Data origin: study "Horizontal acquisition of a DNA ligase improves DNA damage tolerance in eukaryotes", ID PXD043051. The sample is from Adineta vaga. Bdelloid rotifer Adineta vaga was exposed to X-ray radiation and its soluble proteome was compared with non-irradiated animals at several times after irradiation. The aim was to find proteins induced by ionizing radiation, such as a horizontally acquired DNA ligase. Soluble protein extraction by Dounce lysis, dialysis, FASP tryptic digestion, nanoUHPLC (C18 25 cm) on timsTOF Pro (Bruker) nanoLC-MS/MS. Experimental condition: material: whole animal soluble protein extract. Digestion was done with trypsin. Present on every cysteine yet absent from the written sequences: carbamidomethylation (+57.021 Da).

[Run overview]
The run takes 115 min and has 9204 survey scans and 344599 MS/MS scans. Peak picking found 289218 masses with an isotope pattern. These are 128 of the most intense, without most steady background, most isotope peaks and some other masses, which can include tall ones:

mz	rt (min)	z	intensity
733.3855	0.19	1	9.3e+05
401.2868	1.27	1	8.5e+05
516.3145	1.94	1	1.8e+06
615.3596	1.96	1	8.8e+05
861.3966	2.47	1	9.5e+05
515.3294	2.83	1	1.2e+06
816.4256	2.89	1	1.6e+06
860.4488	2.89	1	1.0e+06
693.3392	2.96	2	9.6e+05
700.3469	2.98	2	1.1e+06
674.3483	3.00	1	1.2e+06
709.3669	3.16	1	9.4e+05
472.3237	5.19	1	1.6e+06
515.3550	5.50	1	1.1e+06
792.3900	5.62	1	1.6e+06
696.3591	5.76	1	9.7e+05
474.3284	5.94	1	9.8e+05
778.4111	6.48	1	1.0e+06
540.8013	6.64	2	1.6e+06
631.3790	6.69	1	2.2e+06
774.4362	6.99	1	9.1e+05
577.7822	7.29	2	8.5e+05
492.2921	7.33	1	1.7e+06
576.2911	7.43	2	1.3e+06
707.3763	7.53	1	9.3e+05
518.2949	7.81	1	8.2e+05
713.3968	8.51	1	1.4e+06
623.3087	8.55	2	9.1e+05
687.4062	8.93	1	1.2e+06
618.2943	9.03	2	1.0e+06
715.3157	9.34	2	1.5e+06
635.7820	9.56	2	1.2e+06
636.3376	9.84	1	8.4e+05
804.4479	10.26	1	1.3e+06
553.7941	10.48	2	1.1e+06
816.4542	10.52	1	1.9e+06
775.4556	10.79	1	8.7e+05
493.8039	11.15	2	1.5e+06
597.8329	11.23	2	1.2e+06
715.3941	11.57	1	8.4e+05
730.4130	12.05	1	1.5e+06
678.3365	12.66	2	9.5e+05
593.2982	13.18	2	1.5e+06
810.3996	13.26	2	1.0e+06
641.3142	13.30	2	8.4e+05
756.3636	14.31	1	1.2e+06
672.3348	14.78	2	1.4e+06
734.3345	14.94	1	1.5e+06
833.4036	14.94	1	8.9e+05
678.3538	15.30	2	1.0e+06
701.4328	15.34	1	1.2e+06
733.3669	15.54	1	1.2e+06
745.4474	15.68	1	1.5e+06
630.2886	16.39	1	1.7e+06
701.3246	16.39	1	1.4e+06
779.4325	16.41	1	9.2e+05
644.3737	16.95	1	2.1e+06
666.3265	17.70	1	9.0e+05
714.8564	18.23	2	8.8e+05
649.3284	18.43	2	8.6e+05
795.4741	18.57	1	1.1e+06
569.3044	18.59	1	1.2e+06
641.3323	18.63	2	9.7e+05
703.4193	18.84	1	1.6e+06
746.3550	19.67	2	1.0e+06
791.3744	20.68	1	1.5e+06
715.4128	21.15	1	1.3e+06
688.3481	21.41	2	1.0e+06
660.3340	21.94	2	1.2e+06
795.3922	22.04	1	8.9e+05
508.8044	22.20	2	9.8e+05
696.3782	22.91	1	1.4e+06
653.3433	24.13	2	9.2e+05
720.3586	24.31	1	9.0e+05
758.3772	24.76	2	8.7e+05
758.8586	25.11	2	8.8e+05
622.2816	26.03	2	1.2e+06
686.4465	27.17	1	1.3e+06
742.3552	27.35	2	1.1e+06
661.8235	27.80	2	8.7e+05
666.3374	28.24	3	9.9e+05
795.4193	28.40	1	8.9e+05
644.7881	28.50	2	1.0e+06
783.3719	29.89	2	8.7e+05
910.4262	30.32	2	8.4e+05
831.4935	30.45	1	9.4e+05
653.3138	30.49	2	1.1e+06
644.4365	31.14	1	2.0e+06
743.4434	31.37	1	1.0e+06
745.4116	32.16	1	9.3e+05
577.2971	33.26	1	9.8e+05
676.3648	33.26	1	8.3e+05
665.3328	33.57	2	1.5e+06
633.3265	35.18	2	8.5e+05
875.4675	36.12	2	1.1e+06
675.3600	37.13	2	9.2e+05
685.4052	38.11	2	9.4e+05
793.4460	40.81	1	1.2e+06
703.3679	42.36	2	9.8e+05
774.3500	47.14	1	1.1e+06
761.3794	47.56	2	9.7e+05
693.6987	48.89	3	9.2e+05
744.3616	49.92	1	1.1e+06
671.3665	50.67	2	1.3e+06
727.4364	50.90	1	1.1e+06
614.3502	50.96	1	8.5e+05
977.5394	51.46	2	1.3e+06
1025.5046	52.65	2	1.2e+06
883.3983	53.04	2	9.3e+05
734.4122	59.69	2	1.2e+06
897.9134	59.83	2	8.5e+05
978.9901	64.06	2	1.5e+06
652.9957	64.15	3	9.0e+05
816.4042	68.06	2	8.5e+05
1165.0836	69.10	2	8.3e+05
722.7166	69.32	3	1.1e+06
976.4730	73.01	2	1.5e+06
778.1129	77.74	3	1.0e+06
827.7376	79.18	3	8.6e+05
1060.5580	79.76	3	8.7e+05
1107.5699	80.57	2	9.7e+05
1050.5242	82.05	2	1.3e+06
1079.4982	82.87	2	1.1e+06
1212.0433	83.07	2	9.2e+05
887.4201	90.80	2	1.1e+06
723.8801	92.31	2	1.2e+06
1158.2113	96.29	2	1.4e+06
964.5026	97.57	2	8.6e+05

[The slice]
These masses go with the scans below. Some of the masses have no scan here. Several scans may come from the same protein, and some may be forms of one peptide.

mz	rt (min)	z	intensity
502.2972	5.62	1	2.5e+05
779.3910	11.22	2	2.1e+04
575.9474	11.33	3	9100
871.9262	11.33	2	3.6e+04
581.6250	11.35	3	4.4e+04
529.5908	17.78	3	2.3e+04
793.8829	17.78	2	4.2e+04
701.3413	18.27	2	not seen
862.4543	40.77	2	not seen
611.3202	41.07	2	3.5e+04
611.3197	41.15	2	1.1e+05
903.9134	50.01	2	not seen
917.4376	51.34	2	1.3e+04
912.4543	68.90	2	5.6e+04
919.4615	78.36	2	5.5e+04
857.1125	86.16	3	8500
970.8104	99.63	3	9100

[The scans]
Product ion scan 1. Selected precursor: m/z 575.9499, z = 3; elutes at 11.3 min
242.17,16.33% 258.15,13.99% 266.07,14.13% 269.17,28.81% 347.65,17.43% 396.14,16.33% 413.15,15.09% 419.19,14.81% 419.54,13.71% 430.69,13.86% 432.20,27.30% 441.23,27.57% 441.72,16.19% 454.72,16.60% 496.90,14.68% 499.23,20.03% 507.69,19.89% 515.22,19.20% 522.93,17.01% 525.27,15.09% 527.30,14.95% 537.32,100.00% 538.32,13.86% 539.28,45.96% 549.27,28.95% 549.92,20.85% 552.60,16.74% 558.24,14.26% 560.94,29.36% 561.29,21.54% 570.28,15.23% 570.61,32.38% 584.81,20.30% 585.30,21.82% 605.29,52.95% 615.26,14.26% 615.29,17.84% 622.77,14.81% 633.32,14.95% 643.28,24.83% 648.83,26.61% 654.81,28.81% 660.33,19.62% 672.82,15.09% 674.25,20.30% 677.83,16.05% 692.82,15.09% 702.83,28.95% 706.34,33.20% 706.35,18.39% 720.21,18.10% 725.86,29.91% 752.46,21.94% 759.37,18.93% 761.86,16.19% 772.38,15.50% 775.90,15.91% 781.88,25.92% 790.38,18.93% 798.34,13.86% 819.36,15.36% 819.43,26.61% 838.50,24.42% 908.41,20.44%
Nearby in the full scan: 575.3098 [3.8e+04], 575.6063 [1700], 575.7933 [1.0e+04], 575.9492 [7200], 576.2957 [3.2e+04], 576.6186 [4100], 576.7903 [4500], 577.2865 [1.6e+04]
Sequences that fit:
1. GQFN(-nh3)QDQSSTLPHKR (prob. 0.20)
2. GQ(-nh3)FNQDQSSTLPHKR (prob. 0.15)
3. GQFNQ(-nh3)DQSSTLPHKR (prob. 0.05)
4. another sequence or form (prob. 0.60)
The fragments leave the site open.
Source protein: a variant or close relative of Nucleolar protein 58 (EDS130_LOCUS23563, A0A814TZ03, Adineta ricciae), if the peptide is right
Labelled peaks for the leading candidate: {"537.32": "y4+", "269.17": "y4++", "838.50": "y7+ +STL", "527.30": "y9++ +QS", "584.81": "y10++ +D", "558.24": "b5+", "413.15": "b4-NH3+", "570.28": "parent-NH3+++"}

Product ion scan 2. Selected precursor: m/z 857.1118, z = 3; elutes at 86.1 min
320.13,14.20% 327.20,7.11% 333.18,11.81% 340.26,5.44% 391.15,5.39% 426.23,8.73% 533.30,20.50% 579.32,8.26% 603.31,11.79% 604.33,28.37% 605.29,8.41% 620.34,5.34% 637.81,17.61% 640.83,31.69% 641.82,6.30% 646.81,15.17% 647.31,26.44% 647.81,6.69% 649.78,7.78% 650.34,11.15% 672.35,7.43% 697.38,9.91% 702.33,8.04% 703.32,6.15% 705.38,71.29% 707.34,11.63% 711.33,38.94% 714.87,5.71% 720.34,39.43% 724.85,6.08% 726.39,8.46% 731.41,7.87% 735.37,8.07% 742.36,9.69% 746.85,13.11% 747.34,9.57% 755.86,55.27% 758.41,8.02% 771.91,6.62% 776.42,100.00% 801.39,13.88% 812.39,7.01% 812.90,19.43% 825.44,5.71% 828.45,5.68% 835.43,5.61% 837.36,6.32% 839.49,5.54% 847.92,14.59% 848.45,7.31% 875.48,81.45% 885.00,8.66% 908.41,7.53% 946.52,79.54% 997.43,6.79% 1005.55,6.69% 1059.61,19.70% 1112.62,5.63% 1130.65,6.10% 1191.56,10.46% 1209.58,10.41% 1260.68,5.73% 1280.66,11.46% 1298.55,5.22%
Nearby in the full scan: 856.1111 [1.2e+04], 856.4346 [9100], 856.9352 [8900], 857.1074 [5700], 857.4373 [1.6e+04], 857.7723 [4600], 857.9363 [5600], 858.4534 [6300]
Sequences that fit:
1. LVNFEKFDDTTQALAAVTATVEGK isolated at M+1 (prob. 0.55)
2. LVSFEKFDDTT(fo)QALAAVTATVEGK (prob. 0.10)
3. LVSFEKFDDT(fo)TQALAAVTATVEGK (prob. 0.10)
4. LVSFEK(fo)FDDTTQALAAVTATVEGK (prob. 0.05)
5. another sequence or form (prob. 0.20)
Labelled peaks for the leading candidate: {"333.18": "y3+ +EGK", "533.30": "y5+ +TV", "604.33": "y6+ +A", "705.38": "y7+ +T", "875.48": "y9+ +AV", "946.52": "y10+ +A", "1059.61": "y11+ +L", "1130.65": "y12+ +A", "327.20": "b3+ +LVN", "603.31": "b5+ +FE", "731.41": "b6+ +K", "1209.58": "b10+", "605.29": "b10++", "1191.56": "b10-H2O+", "646.81": "b11-H2O++", "711.33": "b12-NH3++", "746.85": "b13-NH3++", "647.31": "b11-H2O++ 13C"}

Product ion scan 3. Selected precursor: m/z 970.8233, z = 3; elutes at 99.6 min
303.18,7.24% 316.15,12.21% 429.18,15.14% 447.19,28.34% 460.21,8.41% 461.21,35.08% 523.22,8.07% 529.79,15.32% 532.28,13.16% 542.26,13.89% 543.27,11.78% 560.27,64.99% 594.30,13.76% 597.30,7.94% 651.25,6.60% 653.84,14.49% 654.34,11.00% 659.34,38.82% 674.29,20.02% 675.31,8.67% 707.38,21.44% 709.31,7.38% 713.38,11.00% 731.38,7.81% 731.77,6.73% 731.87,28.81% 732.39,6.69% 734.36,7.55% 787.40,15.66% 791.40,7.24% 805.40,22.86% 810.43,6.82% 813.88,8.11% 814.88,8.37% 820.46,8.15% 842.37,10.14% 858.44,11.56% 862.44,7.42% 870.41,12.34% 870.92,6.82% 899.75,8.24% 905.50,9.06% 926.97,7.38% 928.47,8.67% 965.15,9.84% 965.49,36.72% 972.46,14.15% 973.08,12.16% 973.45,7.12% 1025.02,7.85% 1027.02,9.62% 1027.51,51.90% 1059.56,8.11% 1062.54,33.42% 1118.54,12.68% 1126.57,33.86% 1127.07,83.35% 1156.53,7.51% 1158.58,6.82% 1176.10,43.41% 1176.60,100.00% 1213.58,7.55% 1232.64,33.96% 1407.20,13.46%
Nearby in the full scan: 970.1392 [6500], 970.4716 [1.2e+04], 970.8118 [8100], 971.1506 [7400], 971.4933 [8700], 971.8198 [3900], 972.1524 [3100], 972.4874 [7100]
Sequences that fit:
1. VDTMIVQAISLLDDLDKETNNYIMR (prob. 0.90)
Source protein: a variant or close relative of Nucleolar protein 58 (EDS130_LOCUS23563, A0A814TZ03, Adineta ricciae)
Labelled peaks: {"813.88": "y13++", "870.41": "y14++ +L", "926.97": "y15++ +L", "1027.02": "y17++ +IS", "1062.54": "y18++ +A", "1126.57": "y19++ +Q", "1176.10": "y20++ +V", "1232.64": "y21++ +I", "316.15": "b3+ +VDT", "447.19": "b4+ +M", "560.27": "b5+ +I", "659.34": "b6+ +V", "787.40": "b7+ +Q", "858.44": "b8+ +A", "429.18": "b4-H2O+", "542.26": "b5-H2O+", "532.28": "a5+", "965.15": "parent-NH3+++", "461.21": "int(DTMI)", "1127.07": "y19++ 13C", "1176.60": "y20++ 13C"}

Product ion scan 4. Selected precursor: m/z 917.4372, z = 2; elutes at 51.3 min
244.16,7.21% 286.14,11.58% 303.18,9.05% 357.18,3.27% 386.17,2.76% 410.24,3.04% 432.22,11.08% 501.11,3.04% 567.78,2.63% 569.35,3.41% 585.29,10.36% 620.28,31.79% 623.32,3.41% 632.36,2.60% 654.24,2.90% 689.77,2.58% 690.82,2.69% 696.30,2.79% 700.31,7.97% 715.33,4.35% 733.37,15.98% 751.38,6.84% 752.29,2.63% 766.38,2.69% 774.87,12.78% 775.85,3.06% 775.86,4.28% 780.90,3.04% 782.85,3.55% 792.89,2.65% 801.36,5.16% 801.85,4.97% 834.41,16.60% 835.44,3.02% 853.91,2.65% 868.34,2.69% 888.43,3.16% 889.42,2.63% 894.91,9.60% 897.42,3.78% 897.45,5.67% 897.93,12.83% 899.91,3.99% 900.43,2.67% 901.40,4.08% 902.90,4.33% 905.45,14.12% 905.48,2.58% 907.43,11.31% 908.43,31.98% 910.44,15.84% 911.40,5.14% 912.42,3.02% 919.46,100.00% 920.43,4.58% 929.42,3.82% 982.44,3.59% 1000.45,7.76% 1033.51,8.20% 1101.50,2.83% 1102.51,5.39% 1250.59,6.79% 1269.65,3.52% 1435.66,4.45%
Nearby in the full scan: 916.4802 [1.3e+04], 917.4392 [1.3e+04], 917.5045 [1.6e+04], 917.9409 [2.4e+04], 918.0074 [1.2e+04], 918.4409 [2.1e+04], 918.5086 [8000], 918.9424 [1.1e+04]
Sequences that fit:
1. VDALGEDTQATLGMEQR (prob. 0.99)
Source protein: a variant or close relative of Nucleolar protein 58 (EDS130_LOCUS23563, A0A814TZ03, Adineta ricciae)
Labelled peaks: {"303.18": "y2+ +QR", "432.22": "y3+ +E", "620.28": "y5+ +GM", "733.37": "y6+ +L", "834.41": "y7+ +T", "905.45": "y8+ +A", "1033.51": "y9+ +Q", "567.78": "y10++ +T", "1435.66": "y13+ +GED", "774.87": "y14++ +L", "286.14": "b3+ +VDA", "585.29": "b6+ +LGE", "700.31": "b7+ +D", "801.36": "b8+ +T", "929.42": "b9+ +Q", "1000.45": "b10+ +A", "1101.50": "b11+ +T", "888.43": "y8-NH3+", "911.40": "b9-H2O+", "982.44": "b10-H2O+", "908.43": "parent-H2O++", "357.18": "int(DALG)"}

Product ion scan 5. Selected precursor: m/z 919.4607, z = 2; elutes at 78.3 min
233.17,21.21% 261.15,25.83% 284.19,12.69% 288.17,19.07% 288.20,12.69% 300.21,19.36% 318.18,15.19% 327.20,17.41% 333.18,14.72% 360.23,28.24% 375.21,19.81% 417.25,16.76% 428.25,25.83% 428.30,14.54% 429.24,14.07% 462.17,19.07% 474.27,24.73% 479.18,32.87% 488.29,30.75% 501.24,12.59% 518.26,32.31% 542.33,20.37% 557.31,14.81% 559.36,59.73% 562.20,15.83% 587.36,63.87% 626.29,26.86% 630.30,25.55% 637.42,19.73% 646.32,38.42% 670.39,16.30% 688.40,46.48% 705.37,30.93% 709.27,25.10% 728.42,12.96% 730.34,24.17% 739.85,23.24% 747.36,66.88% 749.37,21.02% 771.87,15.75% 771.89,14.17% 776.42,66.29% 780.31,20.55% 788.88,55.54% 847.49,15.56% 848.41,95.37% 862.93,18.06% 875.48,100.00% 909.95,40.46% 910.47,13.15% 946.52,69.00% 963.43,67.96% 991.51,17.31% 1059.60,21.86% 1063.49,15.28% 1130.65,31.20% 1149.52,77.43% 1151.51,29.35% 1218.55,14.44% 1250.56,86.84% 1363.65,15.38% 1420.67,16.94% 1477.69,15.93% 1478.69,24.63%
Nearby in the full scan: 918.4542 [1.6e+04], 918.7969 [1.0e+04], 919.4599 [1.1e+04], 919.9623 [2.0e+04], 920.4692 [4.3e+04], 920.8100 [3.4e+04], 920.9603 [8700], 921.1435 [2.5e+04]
Sequences that fit:
1. LFVGGLTWDTTQDDLR isolated at M+1 (prob. 0.90)
Source protein: Uncharacterized protein (EDS130_LOCUS9223, A0A813YUR3, Adineta ricciae)
Labelled peaks: {"288.20": "y2+ +LR", "518.26": "y4+ +DD", "646.32": "y5+ +Q", "747.36": "y6+ +T", "848.41": "y7+ +T", "963.43": "y8+ +D", "1149.52": "y9+ +W", "1250.56": "y10+ +T", "1363.65": "y11+ +L", "1420.67": "y12+ +G", "1477.69": "y13+ +G", "788.88": "y14++ +V", "360.23": "b3+ +LFV", "417.25": "b4+ +G", "474.27": "b5+ +G", "587.36": "b6+ +L", "688.40": "b7+ +T", "730.34": "y6-NH3+", "670.39": "b7-H2O+", "233.17": "a2+", "559.36": "a6+", "909.95": "parent-H2O++", "327.20": "int(VGGL)", "1478.69": "y13+ 13C"}

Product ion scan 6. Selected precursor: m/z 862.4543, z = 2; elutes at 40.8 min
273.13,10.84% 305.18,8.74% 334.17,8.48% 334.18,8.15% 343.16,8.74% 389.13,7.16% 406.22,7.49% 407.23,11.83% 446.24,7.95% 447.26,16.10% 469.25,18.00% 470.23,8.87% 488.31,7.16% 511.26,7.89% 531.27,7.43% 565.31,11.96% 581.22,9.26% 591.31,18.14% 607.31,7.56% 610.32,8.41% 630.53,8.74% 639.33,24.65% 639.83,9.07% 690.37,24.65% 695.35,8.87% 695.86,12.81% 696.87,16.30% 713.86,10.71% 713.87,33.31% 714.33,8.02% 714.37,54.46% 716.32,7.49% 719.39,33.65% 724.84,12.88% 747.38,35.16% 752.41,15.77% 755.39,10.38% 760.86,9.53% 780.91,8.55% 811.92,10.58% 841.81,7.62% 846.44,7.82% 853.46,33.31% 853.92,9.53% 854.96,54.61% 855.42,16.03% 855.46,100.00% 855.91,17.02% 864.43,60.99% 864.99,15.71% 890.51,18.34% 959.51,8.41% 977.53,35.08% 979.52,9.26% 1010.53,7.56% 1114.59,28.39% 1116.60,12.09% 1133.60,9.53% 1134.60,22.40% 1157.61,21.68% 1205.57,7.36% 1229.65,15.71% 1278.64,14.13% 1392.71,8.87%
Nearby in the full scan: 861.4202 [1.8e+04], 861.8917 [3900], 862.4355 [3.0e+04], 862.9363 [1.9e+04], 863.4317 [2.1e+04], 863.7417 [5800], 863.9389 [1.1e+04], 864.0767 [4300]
Sequences that fit:
1. YGLIYHSSLVGQTSAK (prob. 0.99)
Source protein: a variant or close relative of Nucleolar protein 58 (EDS130_LOCUS23563, A0A814TZ03, Adineta ricciae)
Labelled peaks: {"305.18": "y3+ +SAK", "591.31": "y6+ +GQT", "690.37": "y7+ +V", "890.51": "y9+ +SL", "977.53": "y10+ +S", "1114.59": "y11+ +H", "639.33": "y12++ +Y", "695.86": "y13++ +I", "752.41": "y14++ +L", "334.17": "b3+ +YGL", "447.26": "b4+ +I", "610.32": "b5+ +Y", "747.38": "b6+ +H", "1133.60": "b10+", "959.51": "y10-H2O+", "719.39": "a6+", "853.46": "parent-H2O++"}

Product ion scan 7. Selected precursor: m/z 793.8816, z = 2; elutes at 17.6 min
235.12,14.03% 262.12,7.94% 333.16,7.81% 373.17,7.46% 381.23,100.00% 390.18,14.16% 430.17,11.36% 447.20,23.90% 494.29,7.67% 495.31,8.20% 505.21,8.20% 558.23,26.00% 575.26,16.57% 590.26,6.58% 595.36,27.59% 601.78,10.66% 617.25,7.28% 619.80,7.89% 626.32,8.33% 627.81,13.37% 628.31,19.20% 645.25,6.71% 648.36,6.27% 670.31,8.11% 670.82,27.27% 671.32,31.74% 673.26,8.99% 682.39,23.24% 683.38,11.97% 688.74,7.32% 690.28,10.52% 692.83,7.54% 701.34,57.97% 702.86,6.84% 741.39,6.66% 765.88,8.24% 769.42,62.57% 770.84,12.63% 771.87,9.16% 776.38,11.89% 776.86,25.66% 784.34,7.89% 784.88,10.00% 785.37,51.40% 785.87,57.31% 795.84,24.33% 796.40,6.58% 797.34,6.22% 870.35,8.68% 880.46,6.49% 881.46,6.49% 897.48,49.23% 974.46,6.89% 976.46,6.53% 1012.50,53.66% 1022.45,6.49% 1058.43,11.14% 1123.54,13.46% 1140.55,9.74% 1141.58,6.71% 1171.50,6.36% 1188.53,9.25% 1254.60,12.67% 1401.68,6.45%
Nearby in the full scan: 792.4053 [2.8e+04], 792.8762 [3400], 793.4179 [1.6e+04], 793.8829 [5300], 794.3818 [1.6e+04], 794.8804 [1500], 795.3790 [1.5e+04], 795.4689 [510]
Sequences that fit:
1. GQFNQDQSSTLPHK (prob. 0.99)
Source protein: a variant or close relative of Nucleolar protein 58 (EDS130_LOCUS23563, A0A814TZ03, Adineta ricciae)
Labelled peaks: {"381.23": "y3+ +PHK", "595.36": "y5+ +TL", "682.39": "y6+ +S", "769.42": "y7+ +S", "897.48": "y8+ +Q", "1012.50": "y9+ +D", "1254.60": "y11+ +NQ", "627.81": "y11++", "1401.68": "y12+ +F", "701.34": "y12++", "333.16": "b3+ +GQF", "447.20": "b4+ +N", "575.26": "b5+ +Q", "690.28": "b6+ +D", "880.46": "y8-NH3+", "1123.54": "y10-NH3+", "692.83": "y12-NH3++", "430.17": "b4-NH3+", "558.23": "b5-NH3+", "673.26": "b6-NH3+", "1188.53": "b11-H2O+", "784.88": "parent-H2O++", "785.37": "parent-NH3++", "235.12": "int(PH)", "262.12": "int(FN)", "390.18": "int(QFN)", "505.21": "int(FNQD)", "628.31": "y11++ 13C", "785.87": "parent-NH3++ 13C", "881.46": "y8-NH3+ 13C"}

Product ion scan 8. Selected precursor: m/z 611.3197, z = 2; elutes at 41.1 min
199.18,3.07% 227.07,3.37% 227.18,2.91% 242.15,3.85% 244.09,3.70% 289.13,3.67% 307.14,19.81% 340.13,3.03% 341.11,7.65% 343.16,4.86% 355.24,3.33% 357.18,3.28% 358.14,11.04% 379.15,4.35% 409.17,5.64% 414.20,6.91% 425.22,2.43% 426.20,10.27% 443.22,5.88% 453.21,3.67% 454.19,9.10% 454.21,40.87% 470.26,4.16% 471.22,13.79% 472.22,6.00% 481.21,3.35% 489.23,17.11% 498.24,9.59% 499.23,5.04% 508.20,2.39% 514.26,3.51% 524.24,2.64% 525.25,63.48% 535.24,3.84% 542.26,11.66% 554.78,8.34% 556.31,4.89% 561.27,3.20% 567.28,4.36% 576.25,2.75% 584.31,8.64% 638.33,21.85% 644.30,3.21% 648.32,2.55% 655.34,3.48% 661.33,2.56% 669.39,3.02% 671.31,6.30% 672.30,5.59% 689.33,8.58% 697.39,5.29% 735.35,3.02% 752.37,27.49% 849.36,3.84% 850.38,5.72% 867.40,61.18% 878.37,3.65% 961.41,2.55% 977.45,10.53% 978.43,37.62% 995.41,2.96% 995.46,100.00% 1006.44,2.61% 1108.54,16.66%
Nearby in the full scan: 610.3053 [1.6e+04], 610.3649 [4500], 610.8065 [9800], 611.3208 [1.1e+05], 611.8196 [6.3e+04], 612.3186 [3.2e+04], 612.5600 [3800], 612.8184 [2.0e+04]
Sequences that fit:
1. IIQDNIAFCK (prob. 0.99)
Source protein: a variant or close relative of Nucleolar protein 58 (EDS130_LOCUS23563, A0A814TZ03, Adineta ricciae)
Labelled peaks: {"307.14": "y2+ +CK", "454.21": "y3+ +F", "525.25": "y4+ +A", "638.33": "y5+ +I", "752.37": "y6+ +N", "867.40": "y7+ +D", "995.46": "y8+ +Q", "498.24": "y8++", "1108.54": "y9+ +I", "554.78": "y9++", "227.18": "b2+ +II", "355.24": "b3+ +Q", "470.26": "b4+ +D", "584.31": "b5+ +N", "697.39": "b6+ +I", "289.13": "y2-H2O+", "735.35": "y6-NH3+", "850.38": "y7-NH3+", "977.45": "y8-H2O+", "978.43": "y8-NH3+", "489.23": "y8-H2O++", "567.28": "b5-NH3+", "199.18": "a2+", "556.31": "a5+", "669.39": "a6+", "242.15": "int(IQ)", "343.16": "int(DNI)", "357.18": "int(IQD)", "358.14": "int(QDN)", "379.15": "int(AFC)", "414.20": "int(DNIA)", "471.22": "int(IQDN)"}

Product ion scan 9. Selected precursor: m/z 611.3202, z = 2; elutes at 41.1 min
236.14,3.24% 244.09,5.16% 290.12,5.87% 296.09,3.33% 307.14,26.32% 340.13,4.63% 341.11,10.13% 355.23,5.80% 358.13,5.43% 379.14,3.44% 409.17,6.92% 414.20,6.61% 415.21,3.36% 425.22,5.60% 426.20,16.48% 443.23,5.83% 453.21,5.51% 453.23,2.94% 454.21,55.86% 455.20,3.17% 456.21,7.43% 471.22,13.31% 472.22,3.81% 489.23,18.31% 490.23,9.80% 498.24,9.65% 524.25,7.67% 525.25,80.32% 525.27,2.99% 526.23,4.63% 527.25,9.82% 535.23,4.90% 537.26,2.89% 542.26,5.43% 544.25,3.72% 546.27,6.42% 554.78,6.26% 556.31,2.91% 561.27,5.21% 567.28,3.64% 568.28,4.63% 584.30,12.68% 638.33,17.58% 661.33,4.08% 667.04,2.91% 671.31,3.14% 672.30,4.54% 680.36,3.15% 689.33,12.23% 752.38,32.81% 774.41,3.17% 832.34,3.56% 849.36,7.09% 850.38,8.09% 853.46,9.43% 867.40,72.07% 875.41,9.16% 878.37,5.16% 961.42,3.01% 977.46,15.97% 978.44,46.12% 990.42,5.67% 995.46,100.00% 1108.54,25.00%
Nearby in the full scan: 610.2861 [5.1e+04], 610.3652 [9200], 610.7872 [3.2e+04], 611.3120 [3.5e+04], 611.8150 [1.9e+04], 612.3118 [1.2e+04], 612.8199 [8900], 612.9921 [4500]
Same precursor as scan 8 and at about the same time. Recurring here: that scan's y4+, y5+, y6+, y7+, y8+, y8++, y9+ and y9++.
Sequences that fit:
1. IIQDNIAFCK (prob. 0.99)
Source protein: a variant or close relative of Nucleolar protein 58 (EDS130_LOCUS23563, A0A814TZ03, Adineta ricciae)
Labelled peaks: {"307.14": "y2+ +CK", "454.21": "y3+ +F", "525.25": "y4+ +A", "638.33": "y5+ +I", "752.38": "y6+ +N", "867.40": "y7+ +D", "995.46": "y8+ +Q", "498.24": "y8++", "1108.54": "y9+ +I", "554.78": "y9++", "355.23": "b3+ +IIQ", "584.30": "b5+ +DN", "290.12": "y2-NH3+", "850.38": "y7-NH3+", "977.46": "y8-H2O+", "978.44": "y8-NH3+", "489.23": "y8-H2O++", "546.27": "y9-NH3++", "453.23": "b4-NH3+", "567.28": "b5-NH3+", "680.36": "b6-NH3+", "556.31": "a5+", "244.09": "int(QD)", "358.13": "int(QDN)", "379.14": "int(AFC)", "414.20": "int(DNIA)", "471.22": "int(IQDN)"}

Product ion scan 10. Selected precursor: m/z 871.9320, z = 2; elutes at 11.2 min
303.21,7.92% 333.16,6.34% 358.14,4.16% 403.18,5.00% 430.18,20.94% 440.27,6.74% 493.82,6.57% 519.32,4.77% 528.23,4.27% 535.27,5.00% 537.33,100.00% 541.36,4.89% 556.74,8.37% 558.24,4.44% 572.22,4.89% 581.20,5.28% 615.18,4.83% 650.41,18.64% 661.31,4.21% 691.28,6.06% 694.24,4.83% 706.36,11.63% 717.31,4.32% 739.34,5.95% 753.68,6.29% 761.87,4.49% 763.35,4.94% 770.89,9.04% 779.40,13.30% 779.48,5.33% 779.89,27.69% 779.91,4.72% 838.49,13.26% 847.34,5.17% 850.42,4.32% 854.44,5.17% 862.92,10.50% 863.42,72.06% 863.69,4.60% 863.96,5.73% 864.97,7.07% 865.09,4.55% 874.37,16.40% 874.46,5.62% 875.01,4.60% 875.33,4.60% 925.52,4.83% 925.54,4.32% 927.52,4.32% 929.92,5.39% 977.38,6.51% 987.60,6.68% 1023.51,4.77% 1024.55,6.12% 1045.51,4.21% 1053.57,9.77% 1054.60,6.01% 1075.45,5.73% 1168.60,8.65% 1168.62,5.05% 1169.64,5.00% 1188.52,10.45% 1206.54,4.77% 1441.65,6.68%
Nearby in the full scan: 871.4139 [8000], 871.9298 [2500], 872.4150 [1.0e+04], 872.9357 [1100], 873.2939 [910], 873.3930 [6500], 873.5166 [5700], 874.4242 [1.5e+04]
Compared with scan 7, this peptide measures about 156.10 Da heavier. Recurring here: scan 7's b3+. Shifted by that mass: scan 7's y3+ to 537.33 (y4+ here), y6+ to 838.49 (y7+ here), y7+ to 925.52 (y8+ here), y8+ to 1053.57 (y9+ here), y9+ to 1168.60 (y10+ here).
Sequences that fit:
1. GQFNQDQSSTLPHKR (prob. 0.99)
Source protein: a variant or close relative of Nucleolar protein 58 (EDS130_LOCUS23563, A0A814TZ03, Adineta ricciae)
Labelled peaks: {"303.21": "y2+ +KR", "440.27": "y3+ +H", "537.33": "y4+ +P", "650.41": "y5+ +L", "838.49": "y7+ +ST", "925.52": "y8+ +S", "1053.57": "y9+ +Q", "1168.60": "y10+ +D", "779.40": "y13++ +FNQ", "333.16": "b3+ +GQF", "1206.54": "b11+", "519.32": "y4-H2O+", "770.89": "y13-NH3++", "430.18": "b4-NH3+", "558.24": "b5-NH3+", "1075.45": "b10-H2O+", "1188.52": "b11-H2O+", "862.92": "parent-H2O++", "863.42": "parent-NH3++", "358.14": "int(NQD)"}

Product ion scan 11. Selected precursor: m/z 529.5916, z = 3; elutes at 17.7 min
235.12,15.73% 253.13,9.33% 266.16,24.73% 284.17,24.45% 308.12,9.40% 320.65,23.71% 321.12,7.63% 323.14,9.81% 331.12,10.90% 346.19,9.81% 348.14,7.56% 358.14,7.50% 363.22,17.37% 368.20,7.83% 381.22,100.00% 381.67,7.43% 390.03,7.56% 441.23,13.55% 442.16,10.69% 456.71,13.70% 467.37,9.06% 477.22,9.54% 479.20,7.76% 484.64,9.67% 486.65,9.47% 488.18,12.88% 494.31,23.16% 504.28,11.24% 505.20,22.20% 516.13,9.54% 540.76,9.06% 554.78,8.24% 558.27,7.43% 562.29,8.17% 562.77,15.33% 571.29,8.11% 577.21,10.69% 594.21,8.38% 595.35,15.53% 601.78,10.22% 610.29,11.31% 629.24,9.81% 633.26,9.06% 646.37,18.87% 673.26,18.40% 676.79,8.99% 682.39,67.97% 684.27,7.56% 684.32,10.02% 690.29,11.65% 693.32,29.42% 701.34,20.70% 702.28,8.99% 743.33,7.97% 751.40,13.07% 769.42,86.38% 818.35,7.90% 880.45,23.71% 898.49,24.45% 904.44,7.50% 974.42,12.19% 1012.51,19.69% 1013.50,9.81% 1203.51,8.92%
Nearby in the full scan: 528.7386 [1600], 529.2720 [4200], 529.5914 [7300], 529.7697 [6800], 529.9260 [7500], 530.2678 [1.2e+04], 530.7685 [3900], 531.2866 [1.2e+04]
Same neutral mass as scan 7, at another charge and at about the same time. Recurring here: scan 7's b6+, y3+, y5+, y6+, y7+, y9+ and y12++.
Sequences that fit:
1. GQFNQDQSSTLPHK (prob. 0.99)
Source protein: a variant or close relative of Nucleolar protein 58 (EDS130_LOCUS23563, A0A814TZ03, Adineta ricciae)
Labelled peaks: {"284.17": "y2+ +HK", "381.22": "y3+ +P", "494.31": "y4+ +L", "595.35": "y5+ +T", "682.39": "y6+ +S", "769.42": "y7+ +S", "1012.51": "y9+ +DQ", "701.34": "y12++ +FNQ", "690.29": "b6+", "818.35": "b7+ +Q", "266.16": "y2-H2O+", "363.22": "y3-H2O+", "751.40": "y7-H2O+", "880.45": "y8-NH3+", "673.26": "b6-NH3+", "235.12": "int(PH)", "331.12": "int(DQS)", "505.20": "int(FNQD)"}

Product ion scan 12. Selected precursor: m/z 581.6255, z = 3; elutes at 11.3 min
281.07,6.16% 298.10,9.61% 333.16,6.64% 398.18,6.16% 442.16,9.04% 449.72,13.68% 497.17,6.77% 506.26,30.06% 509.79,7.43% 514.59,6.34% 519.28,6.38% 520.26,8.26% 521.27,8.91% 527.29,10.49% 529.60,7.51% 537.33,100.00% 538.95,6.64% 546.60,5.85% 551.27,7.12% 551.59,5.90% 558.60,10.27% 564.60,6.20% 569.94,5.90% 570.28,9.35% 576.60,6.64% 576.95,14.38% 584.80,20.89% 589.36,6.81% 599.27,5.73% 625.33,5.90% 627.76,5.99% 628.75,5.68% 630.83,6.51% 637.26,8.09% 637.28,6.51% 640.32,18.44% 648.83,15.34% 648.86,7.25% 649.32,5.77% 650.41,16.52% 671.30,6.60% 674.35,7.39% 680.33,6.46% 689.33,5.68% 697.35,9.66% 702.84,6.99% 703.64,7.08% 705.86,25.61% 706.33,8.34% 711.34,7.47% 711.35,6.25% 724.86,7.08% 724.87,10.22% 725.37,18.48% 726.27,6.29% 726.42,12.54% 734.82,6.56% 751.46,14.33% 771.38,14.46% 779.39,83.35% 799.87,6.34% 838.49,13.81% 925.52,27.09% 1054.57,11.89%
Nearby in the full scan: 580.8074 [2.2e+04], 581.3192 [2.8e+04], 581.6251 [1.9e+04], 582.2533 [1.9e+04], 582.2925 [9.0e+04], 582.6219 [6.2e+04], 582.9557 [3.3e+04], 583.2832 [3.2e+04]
Same neutral mass as scan 10, in a different charge state and at about the same time. The peaks in common include scan 10's b3+, y4+, y5+, y7+, y8+ and y13++.
Sequences that fit:
1. GQFNQDQSSTLPHKR (prob. 0.99)
Source protein: a variant or close relative of Nucleolar protein 58 (EDS130_LOCUS23563, A0A814TZ03, Adineta ricciae)
Labelled peaks: {"537.33": "y4+", "650.41": "y5+ +L", "751.46": "y6+ +T", "838.49": "y7+ +S", "925.52": "y8+ +S", "527.29": "y9++ +Q", "584.80": "y10++ +D", "648.83": "y11++ +Q", "705.86": "y12++ +N", "779.39": "y13++ +F", "333.16": "b3+ +GQF", "640.32": "y11-NH3++", "697.35": "y12-NH3++"}

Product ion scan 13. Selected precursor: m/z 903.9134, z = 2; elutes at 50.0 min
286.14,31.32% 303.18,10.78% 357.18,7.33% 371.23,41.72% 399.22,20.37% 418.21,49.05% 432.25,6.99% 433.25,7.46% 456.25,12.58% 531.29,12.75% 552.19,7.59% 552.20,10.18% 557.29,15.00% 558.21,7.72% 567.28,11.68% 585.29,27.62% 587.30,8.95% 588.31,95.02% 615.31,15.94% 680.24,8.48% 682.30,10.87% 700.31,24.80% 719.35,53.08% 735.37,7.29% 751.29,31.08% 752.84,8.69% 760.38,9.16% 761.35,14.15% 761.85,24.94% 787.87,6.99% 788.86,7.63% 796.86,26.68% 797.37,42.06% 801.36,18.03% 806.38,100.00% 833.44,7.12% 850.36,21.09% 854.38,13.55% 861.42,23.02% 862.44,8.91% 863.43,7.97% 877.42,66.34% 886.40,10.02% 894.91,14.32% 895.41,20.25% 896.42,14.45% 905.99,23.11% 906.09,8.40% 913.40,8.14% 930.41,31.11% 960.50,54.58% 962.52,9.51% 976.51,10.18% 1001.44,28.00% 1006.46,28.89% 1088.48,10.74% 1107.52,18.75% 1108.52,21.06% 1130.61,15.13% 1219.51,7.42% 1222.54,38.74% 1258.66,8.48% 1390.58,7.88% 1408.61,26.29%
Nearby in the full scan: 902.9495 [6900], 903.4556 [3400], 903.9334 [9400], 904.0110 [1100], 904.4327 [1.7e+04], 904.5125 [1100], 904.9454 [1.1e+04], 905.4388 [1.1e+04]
Sequences that fit:
1. VDALGEDTDASMGIEQR (prob. 0.99)
Source protein: a variant or close relative of Nucleolar protein 58 (EDS130_LOCUS23563, A0A814TZ03, Adineta ricciae)
Labelled peaks: {"303.18": "y2+ +QR", "1006.46": "y9+", "1107.52": "y10+ +T", "1222.54": "y11+ +D", "1408.61": "y13+ +GE", "761.35": "y14++ +L", "796.86": "y15++ +A", "854.38": "y16++ +D", "286.14": "b3+ +VDA", "399.22": "b4+ +L", "456.25": "b5+ +G", "585.29": "b6+ +E", "700.31": "b7+ +D", "801.36": "b8+ +T", "1390.58": "y13-H2O+", "752.84": "y14-NH3++", "787.87": "y15-H2O++", "567.28": "b6-H2O+", "682.30": "b7-H2O+", "371.23": "a4+", "557.29": "a6+", "894.91": "parent-H2O++", "895.41": "parent-NH3++", "357.18": "int(DALG)", "761.85": "y14++ 13C", "797.37": "y15++ 13C", "1108.52": "y10+ 13C"}

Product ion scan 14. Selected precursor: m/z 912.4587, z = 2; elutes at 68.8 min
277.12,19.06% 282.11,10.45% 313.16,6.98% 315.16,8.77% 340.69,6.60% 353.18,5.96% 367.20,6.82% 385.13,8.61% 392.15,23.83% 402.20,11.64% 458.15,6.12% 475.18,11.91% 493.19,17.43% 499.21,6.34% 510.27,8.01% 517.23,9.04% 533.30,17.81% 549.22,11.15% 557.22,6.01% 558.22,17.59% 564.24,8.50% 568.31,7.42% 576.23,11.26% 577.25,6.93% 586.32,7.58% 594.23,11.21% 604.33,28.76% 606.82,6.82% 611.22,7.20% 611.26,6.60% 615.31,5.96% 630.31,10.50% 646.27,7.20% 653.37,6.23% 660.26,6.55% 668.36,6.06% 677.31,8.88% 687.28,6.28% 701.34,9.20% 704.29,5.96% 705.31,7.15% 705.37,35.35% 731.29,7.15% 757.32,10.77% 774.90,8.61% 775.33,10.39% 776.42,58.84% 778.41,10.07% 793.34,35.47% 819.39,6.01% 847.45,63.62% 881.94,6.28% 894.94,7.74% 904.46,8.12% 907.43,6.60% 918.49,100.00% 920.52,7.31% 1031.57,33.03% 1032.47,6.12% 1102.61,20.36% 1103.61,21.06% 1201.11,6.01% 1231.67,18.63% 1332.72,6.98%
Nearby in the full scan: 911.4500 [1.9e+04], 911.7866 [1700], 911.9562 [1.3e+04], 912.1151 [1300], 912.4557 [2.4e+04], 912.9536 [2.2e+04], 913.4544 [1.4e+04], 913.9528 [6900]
Sequences that fit:
1. FEDTTQALAAATATVEGK (prob. 0.99)
Source protein: a variant or close relative of Nucleolar protein 58 (EDS130_LOCUS23563, A0A814TZ03, Adineta ricciae)
Labelled peaks: {"533.30": "y5+", "604.33": "y6+ +A", "705.37": "y7+ +T", "776.42": "y8+ +A", "847.45": "y9+ +A", "918.49": "y10+ +A", "1031.57": "y11+ +L", "1102.61": "y12+ +A", "277.12": "b2+ +FE", "392.15": "b3+ +D", "493.19": "b4+ +T", "594.23": "b5+ +T", "793.34": "b7+ +QA", "315.16": "y3-H2O+", "586.32": "y6-H2O+", "606.82": "y13-H2O++", "475.18": "b4-H2O+", "576.23": "b5-H2O+", "704.29": "b6-H2O+", "775.33": "b7-H2O+", "402.20": "int(TTQA)", "1103.61": "y12+ 13C"}

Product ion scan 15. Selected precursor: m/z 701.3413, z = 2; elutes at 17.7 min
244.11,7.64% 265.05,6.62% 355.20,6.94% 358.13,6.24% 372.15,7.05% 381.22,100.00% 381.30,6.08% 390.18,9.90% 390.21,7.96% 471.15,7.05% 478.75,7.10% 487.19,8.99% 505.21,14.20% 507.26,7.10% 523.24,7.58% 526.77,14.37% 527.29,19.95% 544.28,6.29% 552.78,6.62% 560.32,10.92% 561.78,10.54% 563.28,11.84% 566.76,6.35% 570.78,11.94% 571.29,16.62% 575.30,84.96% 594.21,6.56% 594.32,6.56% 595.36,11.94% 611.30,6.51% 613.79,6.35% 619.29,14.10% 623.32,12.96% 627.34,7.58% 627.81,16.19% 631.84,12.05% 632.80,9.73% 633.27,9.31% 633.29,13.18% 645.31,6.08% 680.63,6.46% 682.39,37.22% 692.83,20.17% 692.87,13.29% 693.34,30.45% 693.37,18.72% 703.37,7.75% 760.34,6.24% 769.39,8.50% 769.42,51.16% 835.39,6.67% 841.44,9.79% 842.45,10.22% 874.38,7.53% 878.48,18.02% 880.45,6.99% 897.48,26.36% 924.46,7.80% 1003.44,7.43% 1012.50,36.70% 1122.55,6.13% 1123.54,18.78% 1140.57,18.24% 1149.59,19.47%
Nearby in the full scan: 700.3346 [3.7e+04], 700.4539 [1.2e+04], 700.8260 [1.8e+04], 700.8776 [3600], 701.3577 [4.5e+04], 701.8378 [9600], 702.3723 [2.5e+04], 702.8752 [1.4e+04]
Against scan 7, this peptide measures about 185.08 Da lighter. The peaks in common include that scan's y3+, y5+, y6+, y7+, y8+, y9+ and y11++. Moved by the same mass: that scan's b5+ to 390.18 (b3+ here), b6+ to 505.21 (b4+ here).
Sequences that fit:
1. FNQDQSSTLPHK (prob. 0.99)
Source protein: a variant or close relative of Nucleolar protein 58 (EDS130_LOCUS23563, A0A814TZ03, Adineta ricciae)
Labelled peaks: {"381.22": "y3+ +PHK", "595.36": "y5+ +TL", "682.39": "y6+ +S", "769.42": "y7+ +S", "897.48": "y8+ +Q", "1012.50": "y9+ +D", "1140.57": "y10+ +Q", "570.78": "y10++", "627.81": "y11++ +N", "390.18": "b3+ +FNQ", "505.21": "b4+ +D", "633.27": "b5+ +Q", "880.45": "y8-NH3+", "1122.55": "y10-H2O+", "1123.54": "y10-NH3+", "561.78": "y10-H2O++", "244.11": "b2-H2O+", "487.19": "b4-H2O+", "1003.44": "b9-H2O+", "619.29": "b11-H2O++", "692.83": "parent-NH3++", "372.15": "int(QDQ)", "693.34": "parent-NH3++ 13C"}

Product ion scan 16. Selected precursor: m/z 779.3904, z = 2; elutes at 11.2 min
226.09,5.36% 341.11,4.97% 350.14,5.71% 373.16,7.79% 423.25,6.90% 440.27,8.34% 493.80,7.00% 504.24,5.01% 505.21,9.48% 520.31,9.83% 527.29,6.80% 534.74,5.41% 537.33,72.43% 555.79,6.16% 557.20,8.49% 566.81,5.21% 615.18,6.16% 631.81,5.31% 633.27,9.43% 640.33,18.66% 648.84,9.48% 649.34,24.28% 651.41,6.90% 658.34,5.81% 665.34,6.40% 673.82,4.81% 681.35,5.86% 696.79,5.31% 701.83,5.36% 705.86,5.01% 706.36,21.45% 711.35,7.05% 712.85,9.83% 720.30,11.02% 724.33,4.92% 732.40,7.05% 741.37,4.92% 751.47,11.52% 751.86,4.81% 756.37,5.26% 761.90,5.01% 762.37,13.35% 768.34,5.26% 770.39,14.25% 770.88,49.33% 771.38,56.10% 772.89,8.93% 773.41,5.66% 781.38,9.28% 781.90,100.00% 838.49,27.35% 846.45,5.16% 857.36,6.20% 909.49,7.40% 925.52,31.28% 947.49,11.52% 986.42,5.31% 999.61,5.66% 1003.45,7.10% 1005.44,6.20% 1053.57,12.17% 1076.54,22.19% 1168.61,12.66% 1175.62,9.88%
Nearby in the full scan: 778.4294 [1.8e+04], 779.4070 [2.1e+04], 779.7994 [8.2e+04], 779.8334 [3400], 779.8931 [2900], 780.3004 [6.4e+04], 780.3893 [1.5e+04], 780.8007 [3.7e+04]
Relative to scan 15, this peptide measures about 156.10 Da heavier. Shared peaks include scan 15's b4+ and b5+. Moved by the same mass: scan 15's y3+ to 537.33 (y4+ here), y5+ to 751.47 (y6+ here), y6+ to 838.49 (y7+ here), y7+ to 925.52 (y8+ here), y8+ to 1053.57 (y9+ here).
Sequences that fit:
1. FNQDQSSTLPHKR (prob. 0.99)
Source protein: a variant or close relative of Nucleolar protein 58 (EDS130_LOCUS23563, A0A814TZ03, Adineta ricciae)
Labelled peaks: {"440.27": "y3+ +HKR", "537.33": "y4+ +P", "751.47": "y6+ +TL", "838.49": "y7+ +S", "925.52": "y8+ +S", "1053.57": "y9+ +Q", "527.29": "y9++", "1168.61": "y10+ +D", "648.84": "y11++ +Q", "705.86": "y12++ +N", "505.21": "b4+", "633.27": "b5+ +Q", "720.30": "b6+ +S", "423.25": "y3-NH3+", "520.31": "y4-NH3+", "640.33": "y11-NH3++", "373.16": "b3-NH3+", "1003.45": "b9-H2O+", "770.39": "parent-H2O++", "770.88": "parent-NH3++", "771.38": "parent-NH3++ 13C"}

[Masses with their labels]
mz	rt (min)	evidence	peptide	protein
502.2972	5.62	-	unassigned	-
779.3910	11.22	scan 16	FNQDQSSTLPHKR	a variant or close relative of Nucleolar protein 58 (A0A814TZ03)
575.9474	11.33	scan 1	GQFN(-nh3)QDQSSTLPHKR (only a guess)	a variant or close relative of Nucleolar protein 58 (A0A814TZ03), if the peptide is right
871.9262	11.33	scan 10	GQFNQDQSSTLPHKR	a variant or close relative of Nucleolar protein 58 (A0A814TZ03)
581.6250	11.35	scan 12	GQFNQDQSSTLPHKR	a variant or close relative of Nucleolar protein 58 (A0A814TZ03)
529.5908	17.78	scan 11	GQFNQDQSSTLPHK	a variant or close relative of Nucleolar protein 58 (A0A814TZ03)
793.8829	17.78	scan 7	GQFNQDQSSTLPHK	a variant or close relative of Nucleolar protein 58 (A0A814TZ03)
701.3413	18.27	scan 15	FNQDQSSTLPHK	a variant or close relative of Nucleolar protein 58 (A0A814TZ03)
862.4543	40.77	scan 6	YGLIYHSSLVGQTSAK	a variant or close relative of Nucleolar protein 58 (A0A814TZ03)
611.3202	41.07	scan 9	IIQDNIAFCK	a variant or close relative of Nucleolar protein 58 (A0A814TZ03)
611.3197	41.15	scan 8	IIQDNIAFCK	a variant or close relative of Nucleolar protein 58 (A0A814TZ03)
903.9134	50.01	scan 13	VDALGEDTDASMGIEQR	a variant or close relative of Nucleolar protein 58 (A0A814TZ03)
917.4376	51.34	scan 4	VDALGEDTQATLGMEQR	a variant or close relative of Nucleolar protein 58 (A0A814TZ03)
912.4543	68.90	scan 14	FEDTTQALAAATATVEGK	a variant or close relative of Nucleolar protein 58 (A0A814TZ03)
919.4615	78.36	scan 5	LFVGGLTWDTTQDDLR isolated at M+1	Uncharacterized protein (A0A813YUR3)
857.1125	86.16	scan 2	LVNFEKFDDTTQALAAVTATVEGK isolated at M+1 (uncertain)	-
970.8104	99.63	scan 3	VDTMIVQAISLLDDLDKETNNYIMR	a variant or close relative of Nucleolar protein 58 (A0A814TZ03)

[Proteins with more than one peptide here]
- Scans 3, 4, 6, 7, 8, 9, 10, 11, 12, 13, 14, 15 and 16: 10 peptides of Nucleolar protein 58 (EDS130_LOCUS23563, A0A814TZ03, Adineta ricciae) or of its close relatives. Scan 1 may belong here too.